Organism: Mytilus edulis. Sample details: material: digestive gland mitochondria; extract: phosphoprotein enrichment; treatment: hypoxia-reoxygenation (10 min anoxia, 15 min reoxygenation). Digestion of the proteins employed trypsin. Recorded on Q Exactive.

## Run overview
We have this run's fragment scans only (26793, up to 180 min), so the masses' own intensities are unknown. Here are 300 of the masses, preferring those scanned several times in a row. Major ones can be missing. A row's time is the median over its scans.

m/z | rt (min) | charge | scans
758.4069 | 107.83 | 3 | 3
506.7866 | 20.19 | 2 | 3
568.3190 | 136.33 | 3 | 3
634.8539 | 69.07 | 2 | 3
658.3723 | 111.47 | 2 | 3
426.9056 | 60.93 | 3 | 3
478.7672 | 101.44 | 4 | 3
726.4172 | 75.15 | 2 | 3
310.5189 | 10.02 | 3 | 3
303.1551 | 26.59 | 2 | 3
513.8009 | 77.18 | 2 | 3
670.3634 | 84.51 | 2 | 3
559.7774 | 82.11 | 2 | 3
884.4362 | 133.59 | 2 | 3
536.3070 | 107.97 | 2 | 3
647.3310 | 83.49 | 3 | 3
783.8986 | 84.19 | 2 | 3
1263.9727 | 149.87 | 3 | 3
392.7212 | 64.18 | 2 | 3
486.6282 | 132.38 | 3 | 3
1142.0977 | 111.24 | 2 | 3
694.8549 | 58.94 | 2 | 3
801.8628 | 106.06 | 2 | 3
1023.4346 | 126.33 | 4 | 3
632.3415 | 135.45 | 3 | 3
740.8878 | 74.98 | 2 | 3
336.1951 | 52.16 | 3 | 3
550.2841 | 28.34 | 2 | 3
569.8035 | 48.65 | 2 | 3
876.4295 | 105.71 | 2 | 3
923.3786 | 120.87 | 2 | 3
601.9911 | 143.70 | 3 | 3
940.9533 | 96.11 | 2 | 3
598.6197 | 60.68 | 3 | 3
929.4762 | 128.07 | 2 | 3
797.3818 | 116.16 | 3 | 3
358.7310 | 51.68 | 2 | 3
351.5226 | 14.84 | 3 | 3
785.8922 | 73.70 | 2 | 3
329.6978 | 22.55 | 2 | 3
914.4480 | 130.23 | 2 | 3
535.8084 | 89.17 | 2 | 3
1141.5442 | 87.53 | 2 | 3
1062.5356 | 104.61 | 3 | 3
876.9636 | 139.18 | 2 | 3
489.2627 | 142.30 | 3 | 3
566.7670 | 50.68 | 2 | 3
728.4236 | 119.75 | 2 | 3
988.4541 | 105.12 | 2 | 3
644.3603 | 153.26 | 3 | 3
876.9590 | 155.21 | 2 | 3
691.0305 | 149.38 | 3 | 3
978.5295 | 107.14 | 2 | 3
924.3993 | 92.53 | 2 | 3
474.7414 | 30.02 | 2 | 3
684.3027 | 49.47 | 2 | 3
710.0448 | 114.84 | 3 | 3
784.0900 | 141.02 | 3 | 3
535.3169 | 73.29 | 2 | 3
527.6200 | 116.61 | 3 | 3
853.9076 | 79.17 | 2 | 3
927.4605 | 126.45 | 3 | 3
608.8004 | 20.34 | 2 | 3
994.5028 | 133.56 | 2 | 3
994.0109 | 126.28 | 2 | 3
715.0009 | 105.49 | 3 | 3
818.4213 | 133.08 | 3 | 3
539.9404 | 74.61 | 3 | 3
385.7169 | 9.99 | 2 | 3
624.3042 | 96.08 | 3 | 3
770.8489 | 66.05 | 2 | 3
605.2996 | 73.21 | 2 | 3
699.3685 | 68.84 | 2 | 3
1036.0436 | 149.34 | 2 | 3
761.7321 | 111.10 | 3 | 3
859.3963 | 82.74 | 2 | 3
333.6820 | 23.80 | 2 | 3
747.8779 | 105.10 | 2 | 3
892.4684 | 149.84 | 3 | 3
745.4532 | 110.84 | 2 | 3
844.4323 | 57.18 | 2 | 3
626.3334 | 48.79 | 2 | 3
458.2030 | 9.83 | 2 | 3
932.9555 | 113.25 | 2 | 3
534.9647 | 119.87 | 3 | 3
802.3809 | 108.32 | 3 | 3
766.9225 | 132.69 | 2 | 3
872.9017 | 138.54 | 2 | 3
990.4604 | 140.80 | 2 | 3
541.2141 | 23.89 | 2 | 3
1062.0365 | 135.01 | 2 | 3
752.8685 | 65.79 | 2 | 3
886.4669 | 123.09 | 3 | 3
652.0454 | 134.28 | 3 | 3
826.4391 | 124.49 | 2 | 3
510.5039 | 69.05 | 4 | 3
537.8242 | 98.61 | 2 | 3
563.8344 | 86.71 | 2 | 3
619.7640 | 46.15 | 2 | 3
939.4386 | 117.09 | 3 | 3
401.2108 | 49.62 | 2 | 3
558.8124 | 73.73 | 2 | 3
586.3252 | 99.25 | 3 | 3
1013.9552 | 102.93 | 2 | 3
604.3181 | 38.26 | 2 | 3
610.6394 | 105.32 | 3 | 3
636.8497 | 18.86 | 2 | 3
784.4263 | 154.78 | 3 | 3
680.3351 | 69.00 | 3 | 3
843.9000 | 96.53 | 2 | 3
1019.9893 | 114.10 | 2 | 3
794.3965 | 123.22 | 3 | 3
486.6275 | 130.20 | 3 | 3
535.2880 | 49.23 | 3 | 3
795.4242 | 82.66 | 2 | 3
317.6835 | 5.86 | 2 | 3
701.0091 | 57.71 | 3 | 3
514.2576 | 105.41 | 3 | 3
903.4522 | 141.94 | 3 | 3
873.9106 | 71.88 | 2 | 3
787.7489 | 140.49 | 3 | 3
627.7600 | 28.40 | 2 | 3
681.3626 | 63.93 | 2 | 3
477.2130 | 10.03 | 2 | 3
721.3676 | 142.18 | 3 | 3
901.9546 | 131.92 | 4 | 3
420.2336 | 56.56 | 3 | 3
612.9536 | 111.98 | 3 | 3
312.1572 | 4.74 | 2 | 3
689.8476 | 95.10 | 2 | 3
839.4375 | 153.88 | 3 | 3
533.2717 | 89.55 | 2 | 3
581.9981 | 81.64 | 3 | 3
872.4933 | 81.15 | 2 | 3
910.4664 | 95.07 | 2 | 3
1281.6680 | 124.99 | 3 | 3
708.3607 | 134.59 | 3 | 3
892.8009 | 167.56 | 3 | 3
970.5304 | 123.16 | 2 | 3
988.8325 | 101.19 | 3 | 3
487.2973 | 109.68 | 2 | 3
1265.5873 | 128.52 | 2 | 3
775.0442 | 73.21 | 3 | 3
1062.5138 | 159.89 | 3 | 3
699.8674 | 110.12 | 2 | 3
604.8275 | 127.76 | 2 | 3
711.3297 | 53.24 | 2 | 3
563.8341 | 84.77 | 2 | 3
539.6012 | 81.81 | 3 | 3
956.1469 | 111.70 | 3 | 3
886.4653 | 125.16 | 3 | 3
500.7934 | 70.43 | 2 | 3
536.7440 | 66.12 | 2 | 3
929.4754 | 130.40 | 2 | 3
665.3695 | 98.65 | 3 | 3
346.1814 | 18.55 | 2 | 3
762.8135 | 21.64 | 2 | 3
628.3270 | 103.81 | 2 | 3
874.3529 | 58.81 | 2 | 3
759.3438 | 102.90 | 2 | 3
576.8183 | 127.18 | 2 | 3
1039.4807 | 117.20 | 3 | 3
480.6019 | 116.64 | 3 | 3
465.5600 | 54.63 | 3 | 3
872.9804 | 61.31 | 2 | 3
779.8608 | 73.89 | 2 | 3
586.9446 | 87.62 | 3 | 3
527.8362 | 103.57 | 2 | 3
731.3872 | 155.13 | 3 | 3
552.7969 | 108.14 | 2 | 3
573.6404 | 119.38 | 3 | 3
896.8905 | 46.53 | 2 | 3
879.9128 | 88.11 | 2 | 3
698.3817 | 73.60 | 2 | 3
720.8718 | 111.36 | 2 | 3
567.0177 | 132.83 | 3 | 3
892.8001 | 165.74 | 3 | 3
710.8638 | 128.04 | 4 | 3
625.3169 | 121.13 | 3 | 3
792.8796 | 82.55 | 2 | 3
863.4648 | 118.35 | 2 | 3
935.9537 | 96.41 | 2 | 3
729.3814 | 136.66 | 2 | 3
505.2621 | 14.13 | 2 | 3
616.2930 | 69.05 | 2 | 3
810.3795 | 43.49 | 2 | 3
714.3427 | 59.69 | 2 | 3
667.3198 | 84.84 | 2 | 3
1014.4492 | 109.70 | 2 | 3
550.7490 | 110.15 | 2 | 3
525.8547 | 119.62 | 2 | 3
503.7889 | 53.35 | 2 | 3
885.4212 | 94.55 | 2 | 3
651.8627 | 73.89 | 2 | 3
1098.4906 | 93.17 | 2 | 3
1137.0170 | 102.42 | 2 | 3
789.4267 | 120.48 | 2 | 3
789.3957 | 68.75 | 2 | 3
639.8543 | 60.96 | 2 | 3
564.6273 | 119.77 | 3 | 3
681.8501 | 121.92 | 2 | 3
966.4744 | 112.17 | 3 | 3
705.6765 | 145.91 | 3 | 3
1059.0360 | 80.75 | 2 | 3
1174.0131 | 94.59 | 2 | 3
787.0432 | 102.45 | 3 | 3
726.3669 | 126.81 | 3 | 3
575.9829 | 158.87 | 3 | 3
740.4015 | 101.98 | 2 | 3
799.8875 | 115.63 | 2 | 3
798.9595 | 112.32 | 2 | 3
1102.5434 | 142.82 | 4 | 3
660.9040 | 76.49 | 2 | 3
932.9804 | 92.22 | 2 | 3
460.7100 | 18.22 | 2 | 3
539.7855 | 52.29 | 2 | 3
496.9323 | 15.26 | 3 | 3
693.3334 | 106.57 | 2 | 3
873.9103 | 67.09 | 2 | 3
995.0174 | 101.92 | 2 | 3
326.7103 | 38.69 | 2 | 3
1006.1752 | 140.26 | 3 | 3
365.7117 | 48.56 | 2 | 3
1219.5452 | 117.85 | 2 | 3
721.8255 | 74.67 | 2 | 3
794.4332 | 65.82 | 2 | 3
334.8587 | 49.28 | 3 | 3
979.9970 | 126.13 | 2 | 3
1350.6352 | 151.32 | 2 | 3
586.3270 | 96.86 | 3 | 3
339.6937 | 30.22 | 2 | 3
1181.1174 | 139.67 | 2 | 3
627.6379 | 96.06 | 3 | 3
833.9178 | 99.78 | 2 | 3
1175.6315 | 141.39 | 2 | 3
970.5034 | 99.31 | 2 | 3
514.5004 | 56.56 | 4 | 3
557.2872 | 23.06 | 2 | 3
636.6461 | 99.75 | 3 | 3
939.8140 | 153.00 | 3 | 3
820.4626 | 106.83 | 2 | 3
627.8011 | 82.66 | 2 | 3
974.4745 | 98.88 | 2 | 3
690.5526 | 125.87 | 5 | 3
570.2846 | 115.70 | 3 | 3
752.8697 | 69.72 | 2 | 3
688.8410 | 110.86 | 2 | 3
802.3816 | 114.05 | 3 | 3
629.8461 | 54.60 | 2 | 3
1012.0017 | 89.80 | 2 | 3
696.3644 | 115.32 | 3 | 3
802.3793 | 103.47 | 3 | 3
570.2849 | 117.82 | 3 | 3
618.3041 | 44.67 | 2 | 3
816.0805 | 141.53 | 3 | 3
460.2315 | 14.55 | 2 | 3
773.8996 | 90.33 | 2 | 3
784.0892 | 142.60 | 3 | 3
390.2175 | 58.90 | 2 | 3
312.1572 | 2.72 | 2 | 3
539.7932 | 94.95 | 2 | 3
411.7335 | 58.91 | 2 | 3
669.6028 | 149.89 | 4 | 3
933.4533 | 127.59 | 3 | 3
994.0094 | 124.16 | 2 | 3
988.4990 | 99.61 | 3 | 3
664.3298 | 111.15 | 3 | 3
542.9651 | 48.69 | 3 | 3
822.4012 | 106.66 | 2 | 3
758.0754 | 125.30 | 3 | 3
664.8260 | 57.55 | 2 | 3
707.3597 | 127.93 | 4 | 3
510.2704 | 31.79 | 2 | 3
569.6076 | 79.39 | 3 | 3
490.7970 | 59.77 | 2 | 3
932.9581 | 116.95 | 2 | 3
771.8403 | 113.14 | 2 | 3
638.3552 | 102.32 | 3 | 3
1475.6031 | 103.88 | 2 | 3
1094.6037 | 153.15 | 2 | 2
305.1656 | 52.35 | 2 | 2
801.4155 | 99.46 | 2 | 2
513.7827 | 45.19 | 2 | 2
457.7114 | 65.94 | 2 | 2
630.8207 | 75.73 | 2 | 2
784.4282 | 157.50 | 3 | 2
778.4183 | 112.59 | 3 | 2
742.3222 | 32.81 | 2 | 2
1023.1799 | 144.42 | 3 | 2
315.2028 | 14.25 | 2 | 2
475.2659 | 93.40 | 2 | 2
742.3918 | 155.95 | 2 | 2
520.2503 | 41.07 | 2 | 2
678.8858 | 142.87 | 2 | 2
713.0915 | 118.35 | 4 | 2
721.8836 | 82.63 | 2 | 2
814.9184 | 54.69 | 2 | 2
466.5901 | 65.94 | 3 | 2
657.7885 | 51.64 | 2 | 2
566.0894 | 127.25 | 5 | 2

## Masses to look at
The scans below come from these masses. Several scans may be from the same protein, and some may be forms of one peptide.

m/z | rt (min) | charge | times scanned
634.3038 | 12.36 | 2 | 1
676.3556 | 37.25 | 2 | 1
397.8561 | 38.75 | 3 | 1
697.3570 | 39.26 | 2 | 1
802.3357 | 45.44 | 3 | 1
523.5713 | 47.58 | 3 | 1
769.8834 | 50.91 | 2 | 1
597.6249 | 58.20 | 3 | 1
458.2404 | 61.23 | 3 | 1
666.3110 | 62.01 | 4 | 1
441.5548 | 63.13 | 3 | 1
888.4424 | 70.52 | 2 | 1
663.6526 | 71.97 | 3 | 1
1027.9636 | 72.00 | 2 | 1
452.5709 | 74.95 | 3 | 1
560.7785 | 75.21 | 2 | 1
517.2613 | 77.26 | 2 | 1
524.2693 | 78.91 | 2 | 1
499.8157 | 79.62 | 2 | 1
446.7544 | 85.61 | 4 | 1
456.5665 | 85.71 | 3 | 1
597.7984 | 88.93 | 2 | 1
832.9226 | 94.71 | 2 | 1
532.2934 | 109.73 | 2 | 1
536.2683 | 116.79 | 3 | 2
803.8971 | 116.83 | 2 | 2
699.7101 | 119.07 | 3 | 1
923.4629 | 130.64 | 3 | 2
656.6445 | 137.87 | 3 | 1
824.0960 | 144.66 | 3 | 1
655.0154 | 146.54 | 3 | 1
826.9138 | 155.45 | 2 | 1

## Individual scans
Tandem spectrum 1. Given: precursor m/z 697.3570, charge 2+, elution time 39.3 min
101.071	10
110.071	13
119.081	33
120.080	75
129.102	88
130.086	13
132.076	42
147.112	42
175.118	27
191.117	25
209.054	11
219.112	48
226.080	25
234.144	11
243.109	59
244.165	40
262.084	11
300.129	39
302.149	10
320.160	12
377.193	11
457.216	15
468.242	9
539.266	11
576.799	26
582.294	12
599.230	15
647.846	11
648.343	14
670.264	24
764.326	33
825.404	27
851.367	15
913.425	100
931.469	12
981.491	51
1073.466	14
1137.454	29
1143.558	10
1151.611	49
Best match: NQGLGVDKNFSSK
Chance of being right: 0.99
Protein: MTX (MEDL_23871, A0A8S3RNG1)
Fragment matches:
129.102,y_1-H2O+
120.080,imm F
243.109,b_2+
981.491,y_9+
1151.611,y_11+
147.112,y_1+
300.129,b_3+
825.404,y_7+
226.080,b_2-NH3+
130.086,y_1-NH3+
582.294,y_5+
234.144,y_2+
1143.558,b_11-NH3+
101.071,imm Q
468.242,y_4+

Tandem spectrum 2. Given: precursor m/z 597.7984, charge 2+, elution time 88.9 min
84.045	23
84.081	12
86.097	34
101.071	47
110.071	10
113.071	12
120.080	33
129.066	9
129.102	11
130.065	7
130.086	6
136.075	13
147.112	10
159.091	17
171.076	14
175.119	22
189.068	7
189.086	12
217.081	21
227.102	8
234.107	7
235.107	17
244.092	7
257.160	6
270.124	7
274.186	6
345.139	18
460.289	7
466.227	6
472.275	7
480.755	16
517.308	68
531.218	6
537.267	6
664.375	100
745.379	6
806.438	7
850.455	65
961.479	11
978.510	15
Best match: TDQWFGSVVR
Chance of being right: 0.99
Protein: Integrin alpha-2 domain-containing protein (MEDL_40391, A0A8S3T9D7)
Fragment matches:
664.375,y_6+
517.308,y_5+
850.455,y_7+
101.071,imm Q
120.080,imm F
84.045,imm Q-NH3
175.119,y_1+
217.081,b_2+
345.139,b_3+
159.091,imm W
480.755,y_8-H2O++
978.510,y_8+
189.086,a_2+
961.479,y_8-NH3+
244.092,internal DQ
460.289,y_4+
274.186,y_2+
531.218,b_4+
257.160,y_2-NH3+

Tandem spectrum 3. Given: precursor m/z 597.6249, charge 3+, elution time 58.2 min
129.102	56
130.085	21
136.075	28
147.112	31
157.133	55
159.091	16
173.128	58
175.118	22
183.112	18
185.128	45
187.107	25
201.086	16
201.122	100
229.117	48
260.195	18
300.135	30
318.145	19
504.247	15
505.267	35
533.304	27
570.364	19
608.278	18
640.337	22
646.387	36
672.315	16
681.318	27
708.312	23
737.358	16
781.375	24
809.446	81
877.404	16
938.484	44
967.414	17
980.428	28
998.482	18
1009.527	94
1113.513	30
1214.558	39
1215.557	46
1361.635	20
Best match: no reliable match

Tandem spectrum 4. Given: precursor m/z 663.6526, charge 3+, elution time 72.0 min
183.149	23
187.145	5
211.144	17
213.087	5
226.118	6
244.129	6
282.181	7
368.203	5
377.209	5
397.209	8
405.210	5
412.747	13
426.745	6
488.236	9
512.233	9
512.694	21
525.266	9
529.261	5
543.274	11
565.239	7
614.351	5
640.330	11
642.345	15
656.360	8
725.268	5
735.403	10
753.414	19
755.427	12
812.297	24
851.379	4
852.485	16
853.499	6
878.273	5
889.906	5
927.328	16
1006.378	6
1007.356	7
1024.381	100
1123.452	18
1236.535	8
Best match: IPLADDKLVPDSC[Carbamidomethyl]C[Carbamidomethyl]GSNK
Chance of being right: 0.99
Protein: Tetraspanin (MEDL_59649, A0A8S3UZA6)
Fragment matches:
1024.381,y_9+
812.297,y_7+
183.149,a_2+
512.694,y_9++
753.414,b_7+
1123.452,y_10+
211.144,b_2+
927.328,y_8+
640.330,internal PLADDK
735.403,b_7-H2O+
512.233,internal PLADD
1236.535,y_11+
397.209,internal PLAD
565.239,y_5+
1007.356,y_9-NH3+
282.181,internal PLA
244.129,y_2-NH3+
1006.378,y_9-H2O+
368.203,b_7-H2O++
213.087,internal PD
377.209,b_7++
725.268,y_6+
405.210,y_4+
889.906,y_16++

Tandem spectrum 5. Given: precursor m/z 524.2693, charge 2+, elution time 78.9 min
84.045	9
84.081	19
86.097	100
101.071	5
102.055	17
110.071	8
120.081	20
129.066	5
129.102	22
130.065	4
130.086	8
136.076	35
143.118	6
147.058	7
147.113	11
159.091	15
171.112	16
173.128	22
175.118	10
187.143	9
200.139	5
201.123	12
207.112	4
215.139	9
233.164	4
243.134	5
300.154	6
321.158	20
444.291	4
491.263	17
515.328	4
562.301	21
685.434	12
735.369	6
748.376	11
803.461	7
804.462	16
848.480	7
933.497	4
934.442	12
Best match: LGEWAGLC[Propionamide]K
Chance of being right: 0.90
Protein: 40S ribosomal protein S12 (MEDL_8657, A0A8S3QDN3)
Fragment matches:
86.097,imm L/I
129.102,y_1-H2O+
562.301,y_5+
321.158,y_2+
84.081,imm K-NH3
491.263,y_4+
102.055,imm E
171.112,b_2+
159.091,imm W
934.442,y_8+
147.113,y_1+
748.376,y_6+
84.045,imm E-H2O
130.086,y_1-NH3+
143.118,a_2+
300.154,b_3+
129.066,internal AG
101.071,internal AG-CO

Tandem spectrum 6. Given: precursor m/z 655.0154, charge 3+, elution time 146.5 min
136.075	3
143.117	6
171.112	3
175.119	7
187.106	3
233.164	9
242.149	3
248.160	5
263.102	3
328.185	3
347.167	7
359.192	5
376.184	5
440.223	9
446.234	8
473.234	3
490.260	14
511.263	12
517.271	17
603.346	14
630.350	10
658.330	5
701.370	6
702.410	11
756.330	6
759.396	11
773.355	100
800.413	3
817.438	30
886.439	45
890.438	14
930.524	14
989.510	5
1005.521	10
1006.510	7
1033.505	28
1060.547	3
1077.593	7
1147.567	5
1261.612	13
Best match: RGPEAFDIFLDVLNQTK
Chance of being right: 0.99
Protein: CASP2 (MEDL_4902, A0A8S3PZP5)
Fragment matches:
773.355,b_7+
886.439,b_8+
817.438,y_7+
1033.505,b_9+
603.346,y_5+
490.260,y_4+
930.524,y_8+
1261.612,b_11+
511.263,b_5+
702.410,y_6+
440.223,b_4+
1077.593,y_9+
756.330,b_7-NH3+
658.330,b_6+
359.192,y_3-NH3+
376.184,internal FDI
248.160,y_2+
263.102,internal FD
473.234,y_4-NH3+
328.185,internal LDV
800.413,y_7-NH3+

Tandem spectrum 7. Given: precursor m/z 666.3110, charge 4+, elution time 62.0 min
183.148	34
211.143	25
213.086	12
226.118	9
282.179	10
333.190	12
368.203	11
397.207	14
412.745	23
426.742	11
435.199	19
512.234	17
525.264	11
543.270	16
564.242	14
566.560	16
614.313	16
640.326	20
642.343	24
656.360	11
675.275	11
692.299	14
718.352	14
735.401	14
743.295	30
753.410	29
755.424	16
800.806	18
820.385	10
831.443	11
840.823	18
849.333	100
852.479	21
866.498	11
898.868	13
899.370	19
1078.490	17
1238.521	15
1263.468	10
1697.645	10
Compared with scan 4, this peptide measures about 673.28 Da heavier. Shared peaks include scan 4's b_2+ and b_7+. Shifted by that mass, divided by the ion's charge: that scan's y_4+ to 1078.490 (y_9+ here), y_5+ to 1238.521 (y_10+ here), y_9+ to 1697.645 (y_14+ here), y_9++ to 849.333 (y_14++ here).
Best match: IPLADDKLVPDSC[Carbamidomethyl]C[Carbamidomethyl]GSNKQEC[Carbamidomethyl]QK
Chance of being right: 0.98
Protein: Tetraspanin (MEDL_59649, A0A8S3UZA6)
Fragment matches:
849.333,y_14++
183.148,a_2+
743.295,y_12++
753.410,b_7+
211.143,b_2+
640.326,internal PLADDK
899.370,y_15++ isotope
435.199,y_3+
800.806,y_13++
840.823,y_14-NH3++
1078.490,y_9+
512.234,internal PLADD
566.560,y_14+++
1238.521,y_10+
692.299,y_5+
735.401,b_7-H2O+
564.242,y_4+
397.207,internal PLAD
898.868,y_15++
213.086,internal PD
368.203,b_7-H2O++
675.275,y_5-NH3+
866.498,b_8+
1697.645,y_14+
282.179,internal PLA

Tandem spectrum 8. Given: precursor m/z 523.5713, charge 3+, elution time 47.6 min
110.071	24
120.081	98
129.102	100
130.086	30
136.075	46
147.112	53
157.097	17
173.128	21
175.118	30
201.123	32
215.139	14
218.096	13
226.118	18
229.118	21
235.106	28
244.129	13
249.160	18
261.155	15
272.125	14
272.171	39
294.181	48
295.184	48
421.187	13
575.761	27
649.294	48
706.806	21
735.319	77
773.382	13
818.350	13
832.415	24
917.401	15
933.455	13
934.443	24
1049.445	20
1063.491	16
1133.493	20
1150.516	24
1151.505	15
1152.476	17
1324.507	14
Best match: VGDFSEVREEC[Carbamidomethyl]NK
Chance of being right: 0.99
Protein: peptidylprolyl isomerase (MEDL_23279, A0A8S3RIT4)
Fragment matches:
129.102,a_2+
120.081,imm F
735.319,y_12++
147.112,y_1+
649.294,y_10++
201.123,internal EV-CO
130.086,y_1-NH3+
235.106,internal FS
575.761,y_9++
934.443,y_7+
1150.516,y_9+
706.806,y_11++
229.118,internal EV
1133.493,y_9-NH3+
157.097,b_2+
1063.491,y_8+
261.155,y_2+
272.125,b_3+
818.350,y_6-NH3+
244.129,a_3+
421.187,y_3+

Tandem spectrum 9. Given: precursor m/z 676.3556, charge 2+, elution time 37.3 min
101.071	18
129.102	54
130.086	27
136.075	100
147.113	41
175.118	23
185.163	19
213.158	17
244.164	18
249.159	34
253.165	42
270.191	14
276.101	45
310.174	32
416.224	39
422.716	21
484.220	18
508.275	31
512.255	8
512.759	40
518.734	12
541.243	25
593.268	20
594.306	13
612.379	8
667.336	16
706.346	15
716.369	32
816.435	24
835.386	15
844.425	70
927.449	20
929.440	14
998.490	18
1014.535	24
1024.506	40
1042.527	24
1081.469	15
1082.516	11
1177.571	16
Best match: LRPEGYQPTYK
Chance of being right: 0.99
Protein: Integrin alpha-2 domain-containing protein (MEDL_40391, A0A8S3T9D7)
Fragment matches:
136.075,imm Y
844.425,b_7+
129.102,y_1-H2O+
253.165,b_2-NH3+
147.113,y_1+
1024.506,b_9-H2O+
512.759,b_9-H2O++
716.369,b_6+
310.174,y_2+
508.275,y_4+
130.086,y_1-NH3+
1014.535,a_9+
816.435,a_7+
1042.527,b_9+
422.716,b_7++
101.071,imm Q
270.191,b_2+
1082.516,y_9+

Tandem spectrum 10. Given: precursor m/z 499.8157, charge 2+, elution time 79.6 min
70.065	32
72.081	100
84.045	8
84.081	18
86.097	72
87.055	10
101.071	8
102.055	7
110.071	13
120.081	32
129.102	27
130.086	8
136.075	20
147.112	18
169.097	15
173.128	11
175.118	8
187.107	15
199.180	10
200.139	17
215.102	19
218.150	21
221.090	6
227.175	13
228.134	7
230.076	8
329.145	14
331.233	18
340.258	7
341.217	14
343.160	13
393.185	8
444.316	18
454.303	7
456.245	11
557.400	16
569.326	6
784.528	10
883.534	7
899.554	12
Best match: VTGSPLILAK
Chance of being right: 0.99
Protein: Fibronectin type-III domain-containing protein (MEDL_26434, A0A8S3RUV9)
Fragment matches:
72.081,imm V
86.097,imm L/I
70.065,imm P
129.102,y_1-H2O+
218.150,y_2+
147.112,y_1+
444.316,y_4+
84.081,imm K-NH3
331.233,y_3+
200.139,y_2-H2O+
557.400,y_5+
343.160,internal TGSP
227.175,internal LI
899.554,y_9+
173.128,a_2+
199.180,internal LI-CO
130.086,y_1-NH3+
340.258,internal LIL

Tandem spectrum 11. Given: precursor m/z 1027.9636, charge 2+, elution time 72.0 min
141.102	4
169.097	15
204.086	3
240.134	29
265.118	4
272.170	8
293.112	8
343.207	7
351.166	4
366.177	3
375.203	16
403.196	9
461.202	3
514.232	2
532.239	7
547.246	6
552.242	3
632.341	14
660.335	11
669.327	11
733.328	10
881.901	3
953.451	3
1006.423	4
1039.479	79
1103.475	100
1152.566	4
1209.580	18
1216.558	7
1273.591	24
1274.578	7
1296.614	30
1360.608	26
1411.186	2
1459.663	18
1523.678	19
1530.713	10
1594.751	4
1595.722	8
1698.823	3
Best match: YEPAAYSGLPSADNM[Oxidation]EAPR
Chance of being right: 0.99
Protein: LMAN2 (MEDL_34638, A0A8S3SWR3)
Fragment matches:
1103.475,y_10+
1039.479,y_10-CH4SO+
1296.614,y_13-CH4SO+
240.134,internal PAA
1360.608,y_13+
1273.591,y_12+
1523.678,y_14+
1209.580,y_12-CH4SO+
169.097,internal PA
669.327,y_6-CH4SO+
733.328,y_6+
1530.713,y_15-CH4SO+
403.196,internal PAAY
272.170,y_2+
293.112,b_2+
532.239,b_5+
343.207,y_3+
1216.558,y_11+
547.246,internal PAAYSG
141.102,internal PA-CO
265.118,a_2+
1006.423,y_9+
1152.566,y_11-CH4SO+
881.901,y_17++
552.242,y_10++
461.202,b_4+
514.232,b_5-H2O+

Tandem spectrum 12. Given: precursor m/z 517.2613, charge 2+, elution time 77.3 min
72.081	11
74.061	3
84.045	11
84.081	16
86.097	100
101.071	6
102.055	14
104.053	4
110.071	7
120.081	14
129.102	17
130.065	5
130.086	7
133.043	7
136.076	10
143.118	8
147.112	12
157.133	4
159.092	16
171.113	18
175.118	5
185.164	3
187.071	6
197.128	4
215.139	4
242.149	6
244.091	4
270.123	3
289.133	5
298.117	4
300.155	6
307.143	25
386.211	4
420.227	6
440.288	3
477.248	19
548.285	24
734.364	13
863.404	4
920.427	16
Compared with scan 5, the neutral mass is about 14.02 Da lighter. Recurring here: that scan's b_2+, b_3+ and y_1+. Moved by the same mass: scan 5's y_2+ to 307.143, y_4+ to 477.248, y_5+ to 548.285, y_6+ to 734.364, y_8+ to 920.427.
Best match: LGEWAGLC[Carbamidomethyl]K
Chance of being right: 0.99
Protein: 40S ribosomal protein S12 (MEDL_8657, A0A8S3QDN3)
Fragment matches:
86.097,imm L/I
307.143,y_2+
548.285,y_5+
477.248,y_4+
171.113,b_2+
129.102,y_1-H2O+
84.081,imm K-NH3
920.427,y_8+
159.092,imm W
102.055,imm E
734.364,y_6+
147.112,y_1+
84.045,imm E-H2O
143.118,a_2+
130.086,y_1-NH3+
133.043,imm C(cam)
420.227,y_3+
187.071,internal GE
300.155,b_3+
242.149,internal AGL
289.133,y_2-H2O+
863.404,y_7+

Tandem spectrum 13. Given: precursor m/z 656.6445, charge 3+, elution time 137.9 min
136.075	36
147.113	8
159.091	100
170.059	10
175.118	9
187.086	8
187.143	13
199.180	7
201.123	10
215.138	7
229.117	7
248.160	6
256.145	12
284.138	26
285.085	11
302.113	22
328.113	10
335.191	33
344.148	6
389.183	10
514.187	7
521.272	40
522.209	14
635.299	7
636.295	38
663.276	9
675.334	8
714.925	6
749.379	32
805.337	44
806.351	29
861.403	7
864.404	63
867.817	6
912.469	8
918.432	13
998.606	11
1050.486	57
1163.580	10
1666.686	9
Best match: YKDDPWLWDLDWSTK
Chance of being right: 0.99
Protein: POLG (MEDL_34641, A0A8S3SLJ1)
Fragment matches:
159.091,imm W
864.404,y_7+
1050.486,y_8+
521.272,y_4+
636.295,y_5+
136.075,imm Y
335.191,y_3+
749.379,y_6+
284.138,internal PW
302.113,internal WD
918.432,b_7+
256.145,internal PW-CO
389.183,b_3-H2O+
1163.580,y_9+
201.123,internal DL-CO
328.113,internal DDP
675.334,y_10++
147.113,y_1+
229.117,internal DL
248.160,y_2+

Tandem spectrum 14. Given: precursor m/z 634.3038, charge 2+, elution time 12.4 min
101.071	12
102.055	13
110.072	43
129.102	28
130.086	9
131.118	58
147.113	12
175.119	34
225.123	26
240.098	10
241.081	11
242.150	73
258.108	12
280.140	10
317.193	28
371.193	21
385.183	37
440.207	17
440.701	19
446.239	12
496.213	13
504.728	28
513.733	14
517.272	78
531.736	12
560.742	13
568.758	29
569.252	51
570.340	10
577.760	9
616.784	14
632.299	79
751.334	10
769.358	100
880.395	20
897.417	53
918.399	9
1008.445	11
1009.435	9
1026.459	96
Best match: LQEQHDAEAAR
Chance of being right: 0.99
Protein: SELS (MEDL_34676, A0A8S3SWY0)
Fragment matches:
769.358,y_7+
1026.459,y_9+
632.299,y_6+
517.272,y_5+
242.150,b_2+
897.417,y_8+
569.252,y_10-NH3++
110.072,imm H
385.183,y_7++
175.119,y_1+
568.758,y_10-H2O++
317.193,y_3+
504.728,y_9-H2O++
225.123,b_2-NH3+
371.193,b_3+
880.395,y_8-NH3+
440.701,y_8-NH3++
440.207,y_8-H2O++
513.733,y_9++
102.055,imm E
258.108,internal QE
101.071,imm Q
446.239,y_4+
1008.445,y_9-H2O+
751.334,b_6+
240.098,internal QE-H2O
1009.435,y_9-NH3+
577.760,y_10++

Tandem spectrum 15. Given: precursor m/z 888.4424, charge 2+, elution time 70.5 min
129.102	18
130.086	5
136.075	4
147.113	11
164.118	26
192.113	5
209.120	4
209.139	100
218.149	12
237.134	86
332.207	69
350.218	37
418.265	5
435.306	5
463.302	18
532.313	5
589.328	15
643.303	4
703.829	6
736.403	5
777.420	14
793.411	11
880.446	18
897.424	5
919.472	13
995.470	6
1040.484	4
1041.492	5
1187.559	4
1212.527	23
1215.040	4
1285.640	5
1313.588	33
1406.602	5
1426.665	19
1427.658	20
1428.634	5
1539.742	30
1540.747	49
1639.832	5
Best match: HVLITGC[Carbamidomethyl]DSGFGNSLAK
Chance of being right: 0.99
Protein: RDH16 (MEDL_20250, A0A8S3RD90)
Fragment matches:
209.139,a_2+
237.134,b_2+
332.207,b_3-H2O+
1540.747,y_15+ isotope
350.218,b_3+
1313.588,y_13+
1539.742,y_15+
1212.527,y_12+
1427.658,b_14-H2O+
1426.665,y_14+
880.446,y_9+
129.102,y_1-H2O+
463.302,b_4+
589.328,y_6+
218.149,y_2+
147.113,y_1+
793.411,y_8+
995.470,y_10+
1041.492,b_10+ isotope
1428.634,b_14-NH3+
418.265,y_4+
736.403,y_7+
130.086,y_1-NH3+
532.313,y_5+
435.306,a_4+
1040.484,b_10+
1187.559,b_11+

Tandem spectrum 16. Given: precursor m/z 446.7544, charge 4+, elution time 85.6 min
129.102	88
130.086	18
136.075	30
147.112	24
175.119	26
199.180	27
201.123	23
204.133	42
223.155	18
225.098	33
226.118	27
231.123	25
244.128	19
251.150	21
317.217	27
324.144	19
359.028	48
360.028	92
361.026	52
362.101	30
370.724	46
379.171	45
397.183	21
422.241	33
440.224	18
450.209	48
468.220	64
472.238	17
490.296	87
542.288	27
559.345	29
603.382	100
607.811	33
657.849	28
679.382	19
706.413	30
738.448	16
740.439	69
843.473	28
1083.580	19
Best match: LLDKDIDKHFLELGK
Chance of being right: 0.99
Protein: POLG (MEDL_34641, A0A8S3SLJ1)
Fragment matches:
129.102,y_1-H2O+
204.133,y_2+
422.241,y_7++
706.413,y_6+
559.345,y_5+
843.473,y_7+
657.849,y_11++
317.217,y_3+
199.180,a_2+
147.112,y_1+
130.086,y_1-NH3+

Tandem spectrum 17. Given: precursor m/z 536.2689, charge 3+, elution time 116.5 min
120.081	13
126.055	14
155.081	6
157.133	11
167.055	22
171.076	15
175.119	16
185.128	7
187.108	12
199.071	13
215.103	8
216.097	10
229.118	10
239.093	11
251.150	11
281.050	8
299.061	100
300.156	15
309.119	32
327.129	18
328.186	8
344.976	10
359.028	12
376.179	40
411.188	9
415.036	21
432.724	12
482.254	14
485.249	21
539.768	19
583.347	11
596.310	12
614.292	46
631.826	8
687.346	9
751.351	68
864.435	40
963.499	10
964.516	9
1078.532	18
Best match: ESQALDVLHEYFR
Chance of being right: 0.99
Protein: 40S ribosomal protein S12 (MEDL_8657, A0A8S3QDN3)
Fragment matches:
751.351,y_5+
614.292,y_4+
376.179,y_5++
864.435,y_6+
485.249,y_3+
539.768,y_8++
327.129,b_3-H2O+
1078.532,y_8+
175.119,y_1+
300.156,internal ALD
482.254,y_7++
120.081,imm F
199.071,b_2-H2O+
596.310,y_9++
187.108,internal DV-CO
432.724,y_6++
251.150,internal LH
157.133,internal AL-CO
963.499,y_7+
216.097,internal SQ
229.118,internal LD
687.346,y_11-NH3++
215.103,internal DV
631.826,y_10++
328.186,internal LDV
185.128,internal AL

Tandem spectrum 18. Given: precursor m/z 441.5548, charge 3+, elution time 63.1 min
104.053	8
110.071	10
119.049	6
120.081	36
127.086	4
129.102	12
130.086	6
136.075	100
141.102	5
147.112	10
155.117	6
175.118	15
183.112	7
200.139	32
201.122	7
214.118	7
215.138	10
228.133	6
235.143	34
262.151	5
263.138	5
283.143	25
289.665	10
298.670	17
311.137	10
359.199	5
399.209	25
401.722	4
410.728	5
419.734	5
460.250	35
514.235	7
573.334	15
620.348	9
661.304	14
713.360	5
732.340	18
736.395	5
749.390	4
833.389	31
Best match: YVNITAFDHSR
Chance of being right: 0.99
Protein: protein-tyrosine-phosphatase (MEDL_35517, A0A8S3SVN4)
Fragment matches:
136.075,imm Y
120.081,imm F
235.143,a_2+
200.139,internal NI-CO
833.389,y_7+
399.209,y_3+
732.340,y_6+
175.118,y_1+
661.304,y_5+
110.071,imm H
215.138,internal IT
514.235,y_4+
214.118,internal VN
228.133,internal NI
263.138,b_2+
262.151,y_2+

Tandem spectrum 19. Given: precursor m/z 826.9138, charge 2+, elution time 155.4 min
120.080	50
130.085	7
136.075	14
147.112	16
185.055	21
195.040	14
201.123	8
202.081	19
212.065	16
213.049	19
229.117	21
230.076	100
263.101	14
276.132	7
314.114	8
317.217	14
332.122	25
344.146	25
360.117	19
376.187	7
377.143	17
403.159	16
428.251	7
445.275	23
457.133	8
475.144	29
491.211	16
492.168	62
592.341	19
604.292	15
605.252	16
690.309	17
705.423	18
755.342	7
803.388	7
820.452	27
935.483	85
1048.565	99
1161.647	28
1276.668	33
Best match: DNFDIIDDLFQAVK
Chance of being right: 0.99
Protein: GPR158/179 extracellular domain-containing protein (MEDL_55765, A0A8S3UBG0)
Fragment matches:
230.076,b_2+
1048.565,y_9+
935.483,y_8+
492.168,b_4+
120.080,imm F
1276.668,y_11+
475.144,b_4-NH3+
1161.647,y_10+
820.452,y_7+
344.146,internal IDD
445.275,y_4+
229.117,internal DI
202.081,a_2+
360.117,b_3-NH3+
592.341,y_5+
213.049,b_2-NH3+
705.423,y_6+
377.143,b_3+
212.065,b_2-H2O+
147.112,y_1+
605.252,b_5+
491.211,internal DDLF
263.101,internal FD
317.217,y_3+
201.123,internal DI-CO
376.187,internal FDI
428.251,y_4-NH3+
130.085,y_1-NH3+
276.132,internal FQ

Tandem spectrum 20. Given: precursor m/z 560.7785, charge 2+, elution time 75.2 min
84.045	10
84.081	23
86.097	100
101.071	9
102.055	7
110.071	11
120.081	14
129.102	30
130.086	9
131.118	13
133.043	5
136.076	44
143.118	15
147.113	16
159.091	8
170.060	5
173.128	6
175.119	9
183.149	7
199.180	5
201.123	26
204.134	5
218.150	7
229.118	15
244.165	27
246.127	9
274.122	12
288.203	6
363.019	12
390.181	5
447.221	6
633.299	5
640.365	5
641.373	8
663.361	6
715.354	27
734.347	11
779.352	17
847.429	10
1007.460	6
Best match: IC[Carbamidomethyl]LTWNDAK
Chance of being right: 0.99
Protein: Uncharacterized protein (MEDL_41738, A0A8S3T5U8)
Fragment matches:
86.097,imm L/I
129.102,y_1-H2O+
201.123,y_2-NH3+
84.081,imm K-NH3
147.113,y_1+
274.122,b_2+
734.347,y_6+
847.429,y_7+
130.086,y_1-NH3+
246.127,a_2+
159.091,imm W
218.150,y_2+
1007.460,y_8+
447.221,y_4+
633.299,y_5+
133.043,imm C(cam)

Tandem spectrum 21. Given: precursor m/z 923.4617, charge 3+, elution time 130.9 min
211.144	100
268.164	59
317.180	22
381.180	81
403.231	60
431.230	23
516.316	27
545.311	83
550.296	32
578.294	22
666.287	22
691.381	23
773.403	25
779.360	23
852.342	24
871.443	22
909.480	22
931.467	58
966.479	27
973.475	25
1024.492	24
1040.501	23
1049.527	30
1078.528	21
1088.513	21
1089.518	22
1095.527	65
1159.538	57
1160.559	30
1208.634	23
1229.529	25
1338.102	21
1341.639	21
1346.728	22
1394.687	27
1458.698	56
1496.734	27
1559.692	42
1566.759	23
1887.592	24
Best match: LPLGYFFGATAATGELADNHDIISM[Oxidation]K
Chance of being right: 0.90
Protein: LMAN2 (MEDL_34638, A0A8S3SWR3)
Fragment matches:
211.144,b_2+
381.180,y_3+
268.164,internal PLG
1159.538,y_10+
1458.698,y_13+
1496.734,b_15+
1394.687,y_13-CH4SO+
973.475,y_8+
691.381,b_6+
431.230,internal PLGY
317.180,y_3-CH4SO+
578.294,internal PLGYF
1089.518,y_9+ isotope
909.480,y_8-CH4SO+
1088.513,y_9+

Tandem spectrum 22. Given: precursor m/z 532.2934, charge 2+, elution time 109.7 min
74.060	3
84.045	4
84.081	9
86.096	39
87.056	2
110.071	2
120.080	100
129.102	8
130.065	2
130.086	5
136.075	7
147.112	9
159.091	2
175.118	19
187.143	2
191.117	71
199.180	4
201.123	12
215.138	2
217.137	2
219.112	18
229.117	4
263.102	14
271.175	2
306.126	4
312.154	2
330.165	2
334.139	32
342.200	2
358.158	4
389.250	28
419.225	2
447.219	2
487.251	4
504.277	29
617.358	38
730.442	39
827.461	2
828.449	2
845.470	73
Best match: AFDLIDTIR
Chance of being right: 0.99
Protein: protein-tyrosine-phosphatase (MEDL_35517, A0A8S3SVN4)
Fragment matches:
120.080,imm F
845.470,y_7+
191.117,a_2+
86.096,imm L/I
730.442,y_6+
617.358,y_5+
334.139,b_3+
504.277,y_4+
389.250,y_3+
175.118,y_1+
219.112,b_2+
263.102,internal FD
201.123,internal DL-CO
229.117,internal DL
487.251,y_4-NH3+
74.060,imm T
447.219,b_4+
419.225,a_4+
271.175,y_2-NH3+
342.200,internal DLI
187.143,internal TI-CO
330.165,internal IDT
827.461,y_7-H2O+
828.449,y_7-NH3+
215.138,internal TI
312.154,internal IDT-H2O

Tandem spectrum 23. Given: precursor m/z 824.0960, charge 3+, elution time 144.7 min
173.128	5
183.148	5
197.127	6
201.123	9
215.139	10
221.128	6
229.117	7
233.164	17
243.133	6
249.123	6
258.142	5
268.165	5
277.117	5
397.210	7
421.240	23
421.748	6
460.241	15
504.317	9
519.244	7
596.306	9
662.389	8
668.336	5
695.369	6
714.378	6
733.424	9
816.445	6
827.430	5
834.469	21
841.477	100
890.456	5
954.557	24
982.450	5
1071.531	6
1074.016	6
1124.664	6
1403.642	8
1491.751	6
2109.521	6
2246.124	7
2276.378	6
Best match: ELEFIVGEGDEQGIIPGLEQAVK
Chance of being right: 0.90
Protein: peptidylprolyl isomerase (MEDL_23279, A0A8S3RIT4)
Fragment matches:
841.477,y_8+
954.557,y_9+
421.240,y_8++
215.139,a_2+
596.306,internal PGLEQA
1403.642,b_13+
519.244,b_4+
397.210,internal PGLE
243.133,b_2+
1124.664,y_11+
249.123,internal EF-CO
268.165,internal IPG
277.117,internal EF

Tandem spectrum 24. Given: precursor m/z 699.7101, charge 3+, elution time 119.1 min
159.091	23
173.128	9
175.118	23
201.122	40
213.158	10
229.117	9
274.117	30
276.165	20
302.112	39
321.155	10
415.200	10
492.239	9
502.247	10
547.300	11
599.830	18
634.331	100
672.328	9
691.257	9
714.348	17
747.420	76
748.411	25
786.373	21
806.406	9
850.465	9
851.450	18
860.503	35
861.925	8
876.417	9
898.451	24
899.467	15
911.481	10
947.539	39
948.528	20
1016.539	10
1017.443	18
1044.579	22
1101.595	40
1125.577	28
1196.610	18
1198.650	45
Best match: LNKEDWLPGPSLISLQMR
Chance of being right: 0.99
Protein: POLG (MEDL_34641, A0A8S3SLJ1)
Fragment matches:
634.331,y_5+
747.420,y_6+
1198.650,y_11+
1101.595,y_10+
201.122,internal SL
947.539,y_8+
302.112,internal DW
860.503,y_7+
274.117,internal DW-CO
159.091,imm W
175.118,y_1+
1044.579,y_9+
786.373,b_6+
599.830,y_11++
899.467,b_7+
547.300,y_4+
173.128,internal SL-CO

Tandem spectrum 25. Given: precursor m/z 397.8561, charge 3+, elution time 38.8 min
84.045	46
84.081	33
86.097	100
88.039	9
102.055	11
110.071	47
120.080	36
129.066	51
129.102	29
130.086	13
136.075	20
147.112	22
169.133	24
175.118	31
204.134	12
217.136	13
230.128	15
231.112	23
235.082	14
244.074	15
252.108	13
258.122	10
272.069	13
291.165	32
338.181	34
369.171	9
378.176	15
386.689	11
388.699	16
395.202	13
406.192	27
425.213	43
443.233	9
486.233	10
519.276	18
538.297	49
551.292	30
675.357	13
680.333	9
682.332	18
Best match: EC[Carbamidomethyl]LNHLSYR
Chance of being right: 0.99
Protein: MTX (MEDL_23871, A0A8S3RNG1)
Fragment matches:
86.097,imm L/I
538.297,y_4+
110.071,imm H
84.045,imm E-H2O
425.213,y_3+
338.181,y_2+
175.118,y_1+
136.075,imm Y
675.357,y_5+
395.202,y_6++
272.069,b_2-H2O+
252.108,internal NH
102.055,a_1+
386.689,y_6-NH3++
443.233,y_7-NH3++

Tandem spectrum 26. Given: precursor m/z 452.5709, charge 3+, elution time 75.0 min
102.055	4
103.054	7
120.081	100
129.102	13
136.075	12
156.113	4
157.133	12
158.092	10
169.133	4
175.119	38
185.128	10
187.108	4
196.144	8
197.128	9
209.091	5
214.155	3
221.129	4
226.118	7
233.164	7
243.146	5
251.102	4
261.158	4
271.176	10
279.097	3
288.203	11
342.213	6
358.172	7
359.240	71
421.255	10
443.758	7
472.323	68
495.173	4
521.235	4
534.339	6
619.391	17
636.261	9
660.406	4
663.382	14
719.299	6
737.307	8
Best match: NKDYDTFIAIR
Chance of being right: 0.98
Protein: LMAN2 (MEDL_34638, A0A8S3SWR3)
Fragment matches:
120.081,imm F
359.240,y_3+
472.323,y_4+
175.119,y_1+
619.391,y_5+
157.133,internal IA-CO
136.075,imm Y
288.203,y_2+
185.128,internal IA
271.176,y_2-NH3+
158.092,y_1-NH3+
636.261,b_5+
737.307,b_6+
226.118,b_2-NH3+
358.172,b_3+
233.164,internal FI-CO
342.213,y_3-NH3+
719.299,b_6-H2O+
243.146,b_2+
521.235,b_4+
261.158,internal FI
251.102,internal DY-CO
495.173,internal DYDT
279.097,internal DY

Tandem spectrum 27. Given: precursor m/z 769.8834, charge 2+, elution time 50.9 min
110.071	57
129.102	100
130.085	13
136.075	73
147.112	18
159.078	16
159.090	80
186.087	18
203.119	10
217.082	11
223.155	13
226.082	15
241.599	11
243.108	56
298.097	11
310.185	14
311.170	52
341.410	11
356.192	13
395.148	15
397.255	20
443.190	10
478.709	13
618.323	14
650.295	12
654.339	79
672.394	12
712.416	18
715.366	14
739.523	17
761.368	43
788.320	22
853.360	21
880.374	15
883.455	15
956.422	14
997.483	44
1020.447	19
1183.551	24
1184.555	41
Best match: QGGIWNTQPC[Carbamidomethyl]HIK
Chance of being right: 0.99
Protein: LMAN2 (MEDL_34638, A0A8S3SWR3)
Fragment matches:
129.102,y_1-H2O+
159.090,imm W
654.339,y_5+
110.071,imm H
243.108,b_3+
997.483,y_8+
761.368,prec-NH3++
1183.551,y_9+
397.255,y_3+
147.112,y_1+
186.087,b_2+
395.148,internal PC[Carbamidomethyl]H
226.082,b_3-NH3+
356.192,b_4+
130.085,y_1-NH3+
298.097,internal C[Carbamidomethyl]H

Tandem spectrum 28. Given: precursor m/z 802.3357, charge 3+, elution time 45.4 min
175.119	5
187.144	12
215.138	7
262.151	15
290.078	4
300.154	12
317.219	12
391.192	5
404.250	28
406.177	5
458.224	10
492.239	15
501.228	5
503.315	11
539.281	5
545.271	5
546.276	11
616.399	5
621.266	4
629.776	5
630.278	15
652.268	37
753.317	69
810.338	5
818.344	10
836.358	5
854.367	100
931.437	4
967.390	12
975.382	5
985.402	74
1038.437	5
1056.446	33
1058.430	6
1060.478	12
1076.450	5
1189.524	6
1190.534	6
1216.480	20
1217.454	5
Best match: ITNEKESEEEC[Carbamidomethyl]AMTTC[Carbamidomethyl]TESR
Chance of being right: 0.99
Protein: Integrin alpha-2 domain-containing protein (MEDL_40391, A0A8S3T9D7)
Fragment matches:
854.367,y_7+
985.402,y_8+
753.317,y_6+
652.268,y_5+
1056.446,y_9+
1216.480,y_10+
492.239,y_4+
262.151,y_2+
1060.478,b_9+
967.390,y_8-H2O+
187.144,a_2+
458.224,b_4+
215.138,b_2+
1190.534,b_10+ isotope
1189.524,b_10+
391.192,y_3+
1038.437,y_9-H2O+
501.228,internal NEKE
836.358,y_7-H2O+
175.119,y_1+
931.437,b_8+
290.078,internal EC[Carbamidomethyl]

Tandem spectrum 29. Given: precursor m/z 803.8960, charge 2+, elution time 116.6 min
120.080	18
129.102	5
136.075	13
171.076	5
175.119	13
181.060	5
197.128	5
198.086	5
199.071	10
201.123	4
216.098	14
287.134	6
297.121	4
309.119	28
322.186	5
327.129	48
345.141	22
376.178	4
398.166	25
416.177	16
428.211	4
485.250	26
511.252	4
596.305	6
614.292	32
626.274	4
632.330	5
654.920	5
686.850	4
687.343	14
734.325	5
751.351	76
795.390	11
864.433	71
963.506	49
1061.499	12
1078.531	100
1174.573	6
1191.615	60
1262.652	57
The same neutral mass as scan 17, in a different charge state and at about the same time. Recurring here: scan 17's y_1+, y_3+, y_4+, y_5+, y_6+, y_7+, y_8+ and y_9++.
Best match: ESQALDVLHEYFR
Chance of being right: 0.99
Protein: 40S ribosomal protein S12 (MEDL_8657, A0A8S3QDN3)
Fragment matches:
1078.531,y_8+
751.351,y_5+
864.433,y_6+
1191.615,y_9+
1262.652,y_10+
963.506,y_7+
327.129,b_3-H2O+
614.292,y_4+
485.250,y_3+
398.166,b_4-H2O+
345.141,b_3+
120.080,imm F
416.177,b_4+
687.343,y_11-NH3++
216.098,internal SQ
136.075,imm Y
175.119,y_1+
1061.499,y_8-NH3+
199.071,b_2-H2O+
287.134,internal SQA
596.305,y_9++
198.086,internal SQ-H2O
322.186,y_2+
734.325,y_5-NH3+
686.850,y_11-H2O++
428.211,internal QALD
511.252,b_5-H2O+
626.274,b_6-H2O+

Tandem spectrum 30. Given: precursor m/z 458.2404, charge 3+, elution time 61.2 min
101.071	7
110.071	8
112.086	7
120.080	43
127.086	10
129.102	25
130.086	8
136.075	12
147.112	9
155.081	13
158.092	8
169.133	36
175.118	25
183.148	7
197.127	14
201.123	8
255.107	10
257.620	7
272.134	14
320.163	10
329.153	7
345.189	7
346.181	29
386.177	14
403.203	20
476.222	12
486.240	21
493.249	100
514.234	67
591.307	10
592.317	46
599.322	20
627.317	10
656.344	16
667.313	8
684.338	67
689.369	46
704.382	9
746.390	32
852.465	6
Best match: DRNQLGPVFGNR
Chance of being right: 0.99
Protein: LMAN2 (MEDL_34638, A0A8S3SWR3)
Fragment matches:
493.249,y_4+
514.234,b_4+
684.338,b_6+
592.317,y_5+
689.369,y_6+
120.080,imm F
169.133,internal PV-CO
746.390,y_7+
346.181,y_3+
175.118,y_1+
486.240,a_4+
599.322,a_5+
656.344,a_6+
272.134,b_2+
386.177,b_3+
197.127,internal PV
155.081,internal GP
476.222,y_4-NH3+
127.086,internal GP-CO
255.107,b_2-NH3+
627.317,b_5+
667.313,b_6-NH3+
158.092,y_1-NH3+
345.189,y_6++
101.071,imm Q
329.153,y_3-NH3+
257.620,b_4++
112.086,imm R-NH3

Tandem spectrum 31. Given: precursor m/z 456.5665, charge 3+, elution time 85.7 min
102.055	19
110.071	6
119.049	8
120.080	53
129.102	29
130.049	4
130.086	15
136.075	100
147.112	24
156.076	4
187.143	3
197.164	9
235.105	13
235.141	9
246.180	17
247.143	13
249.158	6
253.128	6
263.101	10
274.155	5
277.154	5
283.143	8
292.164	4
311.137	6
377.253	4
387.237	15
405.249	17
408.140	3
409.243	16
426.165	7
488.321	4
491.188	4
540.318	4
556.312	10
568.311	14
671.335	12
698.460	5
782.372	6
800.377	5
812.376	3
Best match: KYIYEDFYVK
Chance of being right: 0.99
Protein: GPR158/179 extracellular domain-containing protein (MEDL_55765, A0A8S3UBG0)
Fragment matches:
136.075,imm Y
120.080,imm F
129.102,y_1-H2O+
147.112,y_1+
102.055,imm E
246.180,y_2+
405.249,b_3+
409.243,y_3+
130.086,y_1-NH3+
387.237,b_3-H2O+
568.311,b_4+
235.105,internal DF-CO
671.335,y_5+
556.312,y_4+
263.101,internal DF
283.143,internal FY-CO
426.165,internal DFY
249.158,internal YI-CO
311.137,internal FY
782.372,y_6-H2O+
274.155,b_2-H2O+
800.377,y_6+
277.154,internal YI
292.164,b_2+
377.253,a_3+
540.318,a_4+
408.140,internal YED
812.376,b_6+

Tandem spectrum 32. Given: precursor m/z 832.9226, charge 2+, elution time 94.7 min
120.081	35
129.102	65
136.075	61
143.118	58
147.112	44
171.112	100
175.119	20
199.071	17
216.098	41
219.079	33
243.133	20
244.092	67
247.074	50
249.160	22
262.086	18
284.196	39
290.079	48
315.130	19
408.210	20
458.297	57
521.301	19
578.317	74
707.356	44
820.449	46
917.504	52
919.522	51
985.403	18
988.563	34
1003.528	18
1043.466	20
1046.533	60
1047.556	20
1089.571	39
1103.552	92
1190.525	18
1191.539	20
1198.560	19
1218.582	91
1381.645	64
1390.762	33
Best match: AVLYDGPELEGLSSSK
Chance of being right: 0.99
Protein: TIR domain-containing protein (MEDL_49704, A0A8S3U3Y6)
Fragment matches:
171.112,b_2+
1103.552,y_11+
1218.582,y_12+
578.317,y_6+
129.102,y_1-H2O+
1381.645,y_13+
136.075,imm Y
1046.533,y_10+
143.118,a_2+
147.112,y_1+
707.356,y_7+
284.196,b_3+
408.210,y_4+
243.133,internal EL

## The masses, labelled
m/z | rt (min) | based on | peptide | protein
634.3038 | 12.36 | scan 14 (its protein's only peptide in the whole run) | LQEQHDAEAAR | SELS (A0A8S3SWY0) (rests on one peptide)
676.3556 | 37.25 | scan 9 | LRPEGYQPTYK | Integrin alpha-2 domain-containing protein (A0A8S3T9D7)
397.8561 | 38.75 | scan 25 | EC[Carbamidomethyl]LNHLSYR | MTX (A0A8S3RNG1)
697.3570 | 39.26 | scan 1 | NQGLGVDKNFSSK | MTX (A0A8S3RNG1)
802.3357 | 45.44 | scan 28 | ITNEKESEEEC[Carbamidomethyl]AMTTC[Carbamidomethyl]TESR | Integrin alpha-2 domain-containing protein (A0A8S3T9D7)
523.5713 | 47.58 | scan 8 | VGDFSEVREEC[Carbamidomethyl]NK | peptidylprolyl isomerase (A0A8S3RIT4)
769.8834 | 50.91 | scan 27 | QGGIWNTQPC[Carbamidomethyl]HIK | LMAN2 (A0A8S3SWR3)
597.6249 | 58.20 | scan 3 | unknown | -
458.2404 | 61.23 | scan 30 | DRNQLGPVFGNR | LMAN2 (A0A8S3SWR3)
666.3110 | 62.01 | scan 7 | IPLADDKLVPDSC[Carbamidomethyl]C[Carbamidomethyl]GSNKQEC[Carbamidomethyl]QK | Tetraspanin (A0A8S3UZA6)
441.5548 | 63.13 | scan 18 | YVNITAFDHSR | protein-tyrosine-phosphatase (A0A8S3SVN4)
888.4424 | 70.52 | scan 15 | HVLITGC[Carbamidomethyl]DSGFGNSLAK | RDH16 (A0A8S3RD90)
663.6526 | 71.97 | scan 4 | IPLADDKLVPDSC[Carbamidomethyl]C[Carbamidomethyl]GSNK | Tetraspanin (A0A8S3UZA6)
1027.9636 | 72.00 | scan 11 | YEPAAYSGLPSADNM[Oxidation]EAPR | LMAN2 (A0A8S3SWR3)
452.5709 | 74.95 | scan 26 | NKDYDTFIAIR | LMAN2 (A0A8S3SWR3)
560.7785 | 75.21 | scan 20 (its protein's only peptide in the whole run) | IC[Carbamidomethyl]LTWNDAK | Uncharacterized protein (A0A8S3T5U8) (rests on one peptide)
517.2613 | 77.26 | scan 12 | LGEWAGLC[Carbamidomethyl]K | 40S ribosomal protein S12 (A0A8S3QDN3)
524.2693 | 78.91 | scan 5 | LGEWAGLC[Propionamide]K | 40S ribosomal protein S12 (A0A8S3QDN3)
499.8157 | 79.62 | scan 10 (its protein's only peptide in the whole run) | VTGSPLILAK | Fibronectin type-III domain-containing protein (A0A8S3RUV9) (rests on one peptide)
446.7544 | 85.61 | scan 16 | LLDKDIDKHFLELGK | POLG (A0A8S3SLJ1)
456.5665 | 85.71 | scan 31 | KYIYEDFYVK | GPR158/179 extracellular domain-containing protein (A0A8S3UBG0)
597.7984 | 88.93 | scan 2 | TDQWFGSVVR | Integrin alpha-2 domain-containing protein (A0A8S3T9D7)
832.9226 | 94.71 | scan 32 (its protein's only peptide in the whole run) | AVLYDGPELEGLSSSK | TIR domain-containing protein (A0A8S3U3Y6) (rests on one peptide)
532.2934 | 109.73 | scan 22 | AFDLIDTIR | protein-tyrosine-phosphatase (A0A8S3SVN4)
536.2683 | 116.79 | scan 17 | ESQALDVLHEYFR | 40S ribosomal protein S12 (A0A8S3QDN3)
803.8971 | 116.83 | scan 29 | ESQALDVLHEYFR | 40S ribosomal protein S12 (A0A8S3QDN3)
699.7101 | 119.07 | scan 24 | LNKEDWLPGPSLISLQMR | POLG (A0A8S3SLJ1)
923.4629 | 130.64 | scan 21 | LPLGYFFGATAATGELADNHDIISM[Oxidation]K | LMAN2 (A0A8S3SWR3)
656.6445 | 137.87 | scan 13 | YKDDPWLWDLDWSTK | POLG (A0A8S3SLJ1)
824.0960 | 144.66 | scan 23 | ELEFIVGEGDEQGIIPGLEQAVK | peptidylprolyl isomerase (A0A8S3RIT4)
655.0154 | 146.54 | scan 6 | RGPEAFDIFLDVLNQTK | CASP2 (A0A8S3PZP5)
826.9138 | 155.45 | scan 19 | DNFDIIDDLFQAVK | GPR158/179 extracellular domain-containing protein (A0A8S3UBG0)

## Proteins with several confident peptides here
- Scans 1 and 25: 2 peptides of MTX (MEDL_23871, A0A8S3RNG1). These scans cover residues 80-92 and 179-187 of its 286 residues.
- Scans 2, 9 and 28: 3 peptides of Integrin alpha-2 domain-containing protein (MEDL_40391, A0A8S3T9D7). These scans cover residues 113-122, 355-374 and 1078-1088 of its 1104 residues.
- Scans 4 and 7: 2 peptides of Tetraspanin (MEDL_59649, A0A8S3UZA6). These scans cover residues 168-190 of its 254 residues.
- Scans 5, 12, 17 and 29: 2 peptides of 40S ribosomal protein S12 (MEDL_8657, A0A8S3QDN3). These scans cover residues 152-160 and 184-196 of its 199 residues.
- Scans 8 and 23: 2 peptides of peptidylprolyl isomerase (MEDL_23279, A0A8S3RIT4). These scans cover residues 178-200 and 351-363 of its 497 residues.
- Scans 11, 21, 26, 27 and 30: 5 peptides of LMAN2 (MEDL_34638, A0A8S3SWR3). These scans cover residues 78-90, 119-130, 188-198, 227-252 and 264-282 of its 333 residues.
- Scans 13, 16 and 24: 3 peptides of POLG (MEDL_34641, A0A8S3SLJ1). These scans cover residues 135-149, 471-485 and 545-562 of its 750 residues.
- Scans 18 and 22: 2 peptides of protein-tyrosine-phosphatase (MEDL_35517, A0A8S3SVN4). These scans cover residues 674-684 and 1142-1150 of its 1287 residues.
- Scans 19 and 31: 2 peptides of GPR158/179 extracellular domain-containing protein (MEDL_55765, A0A8S3UBG0). These scans cover residues 4-17 and 631-640 of its 850 residues.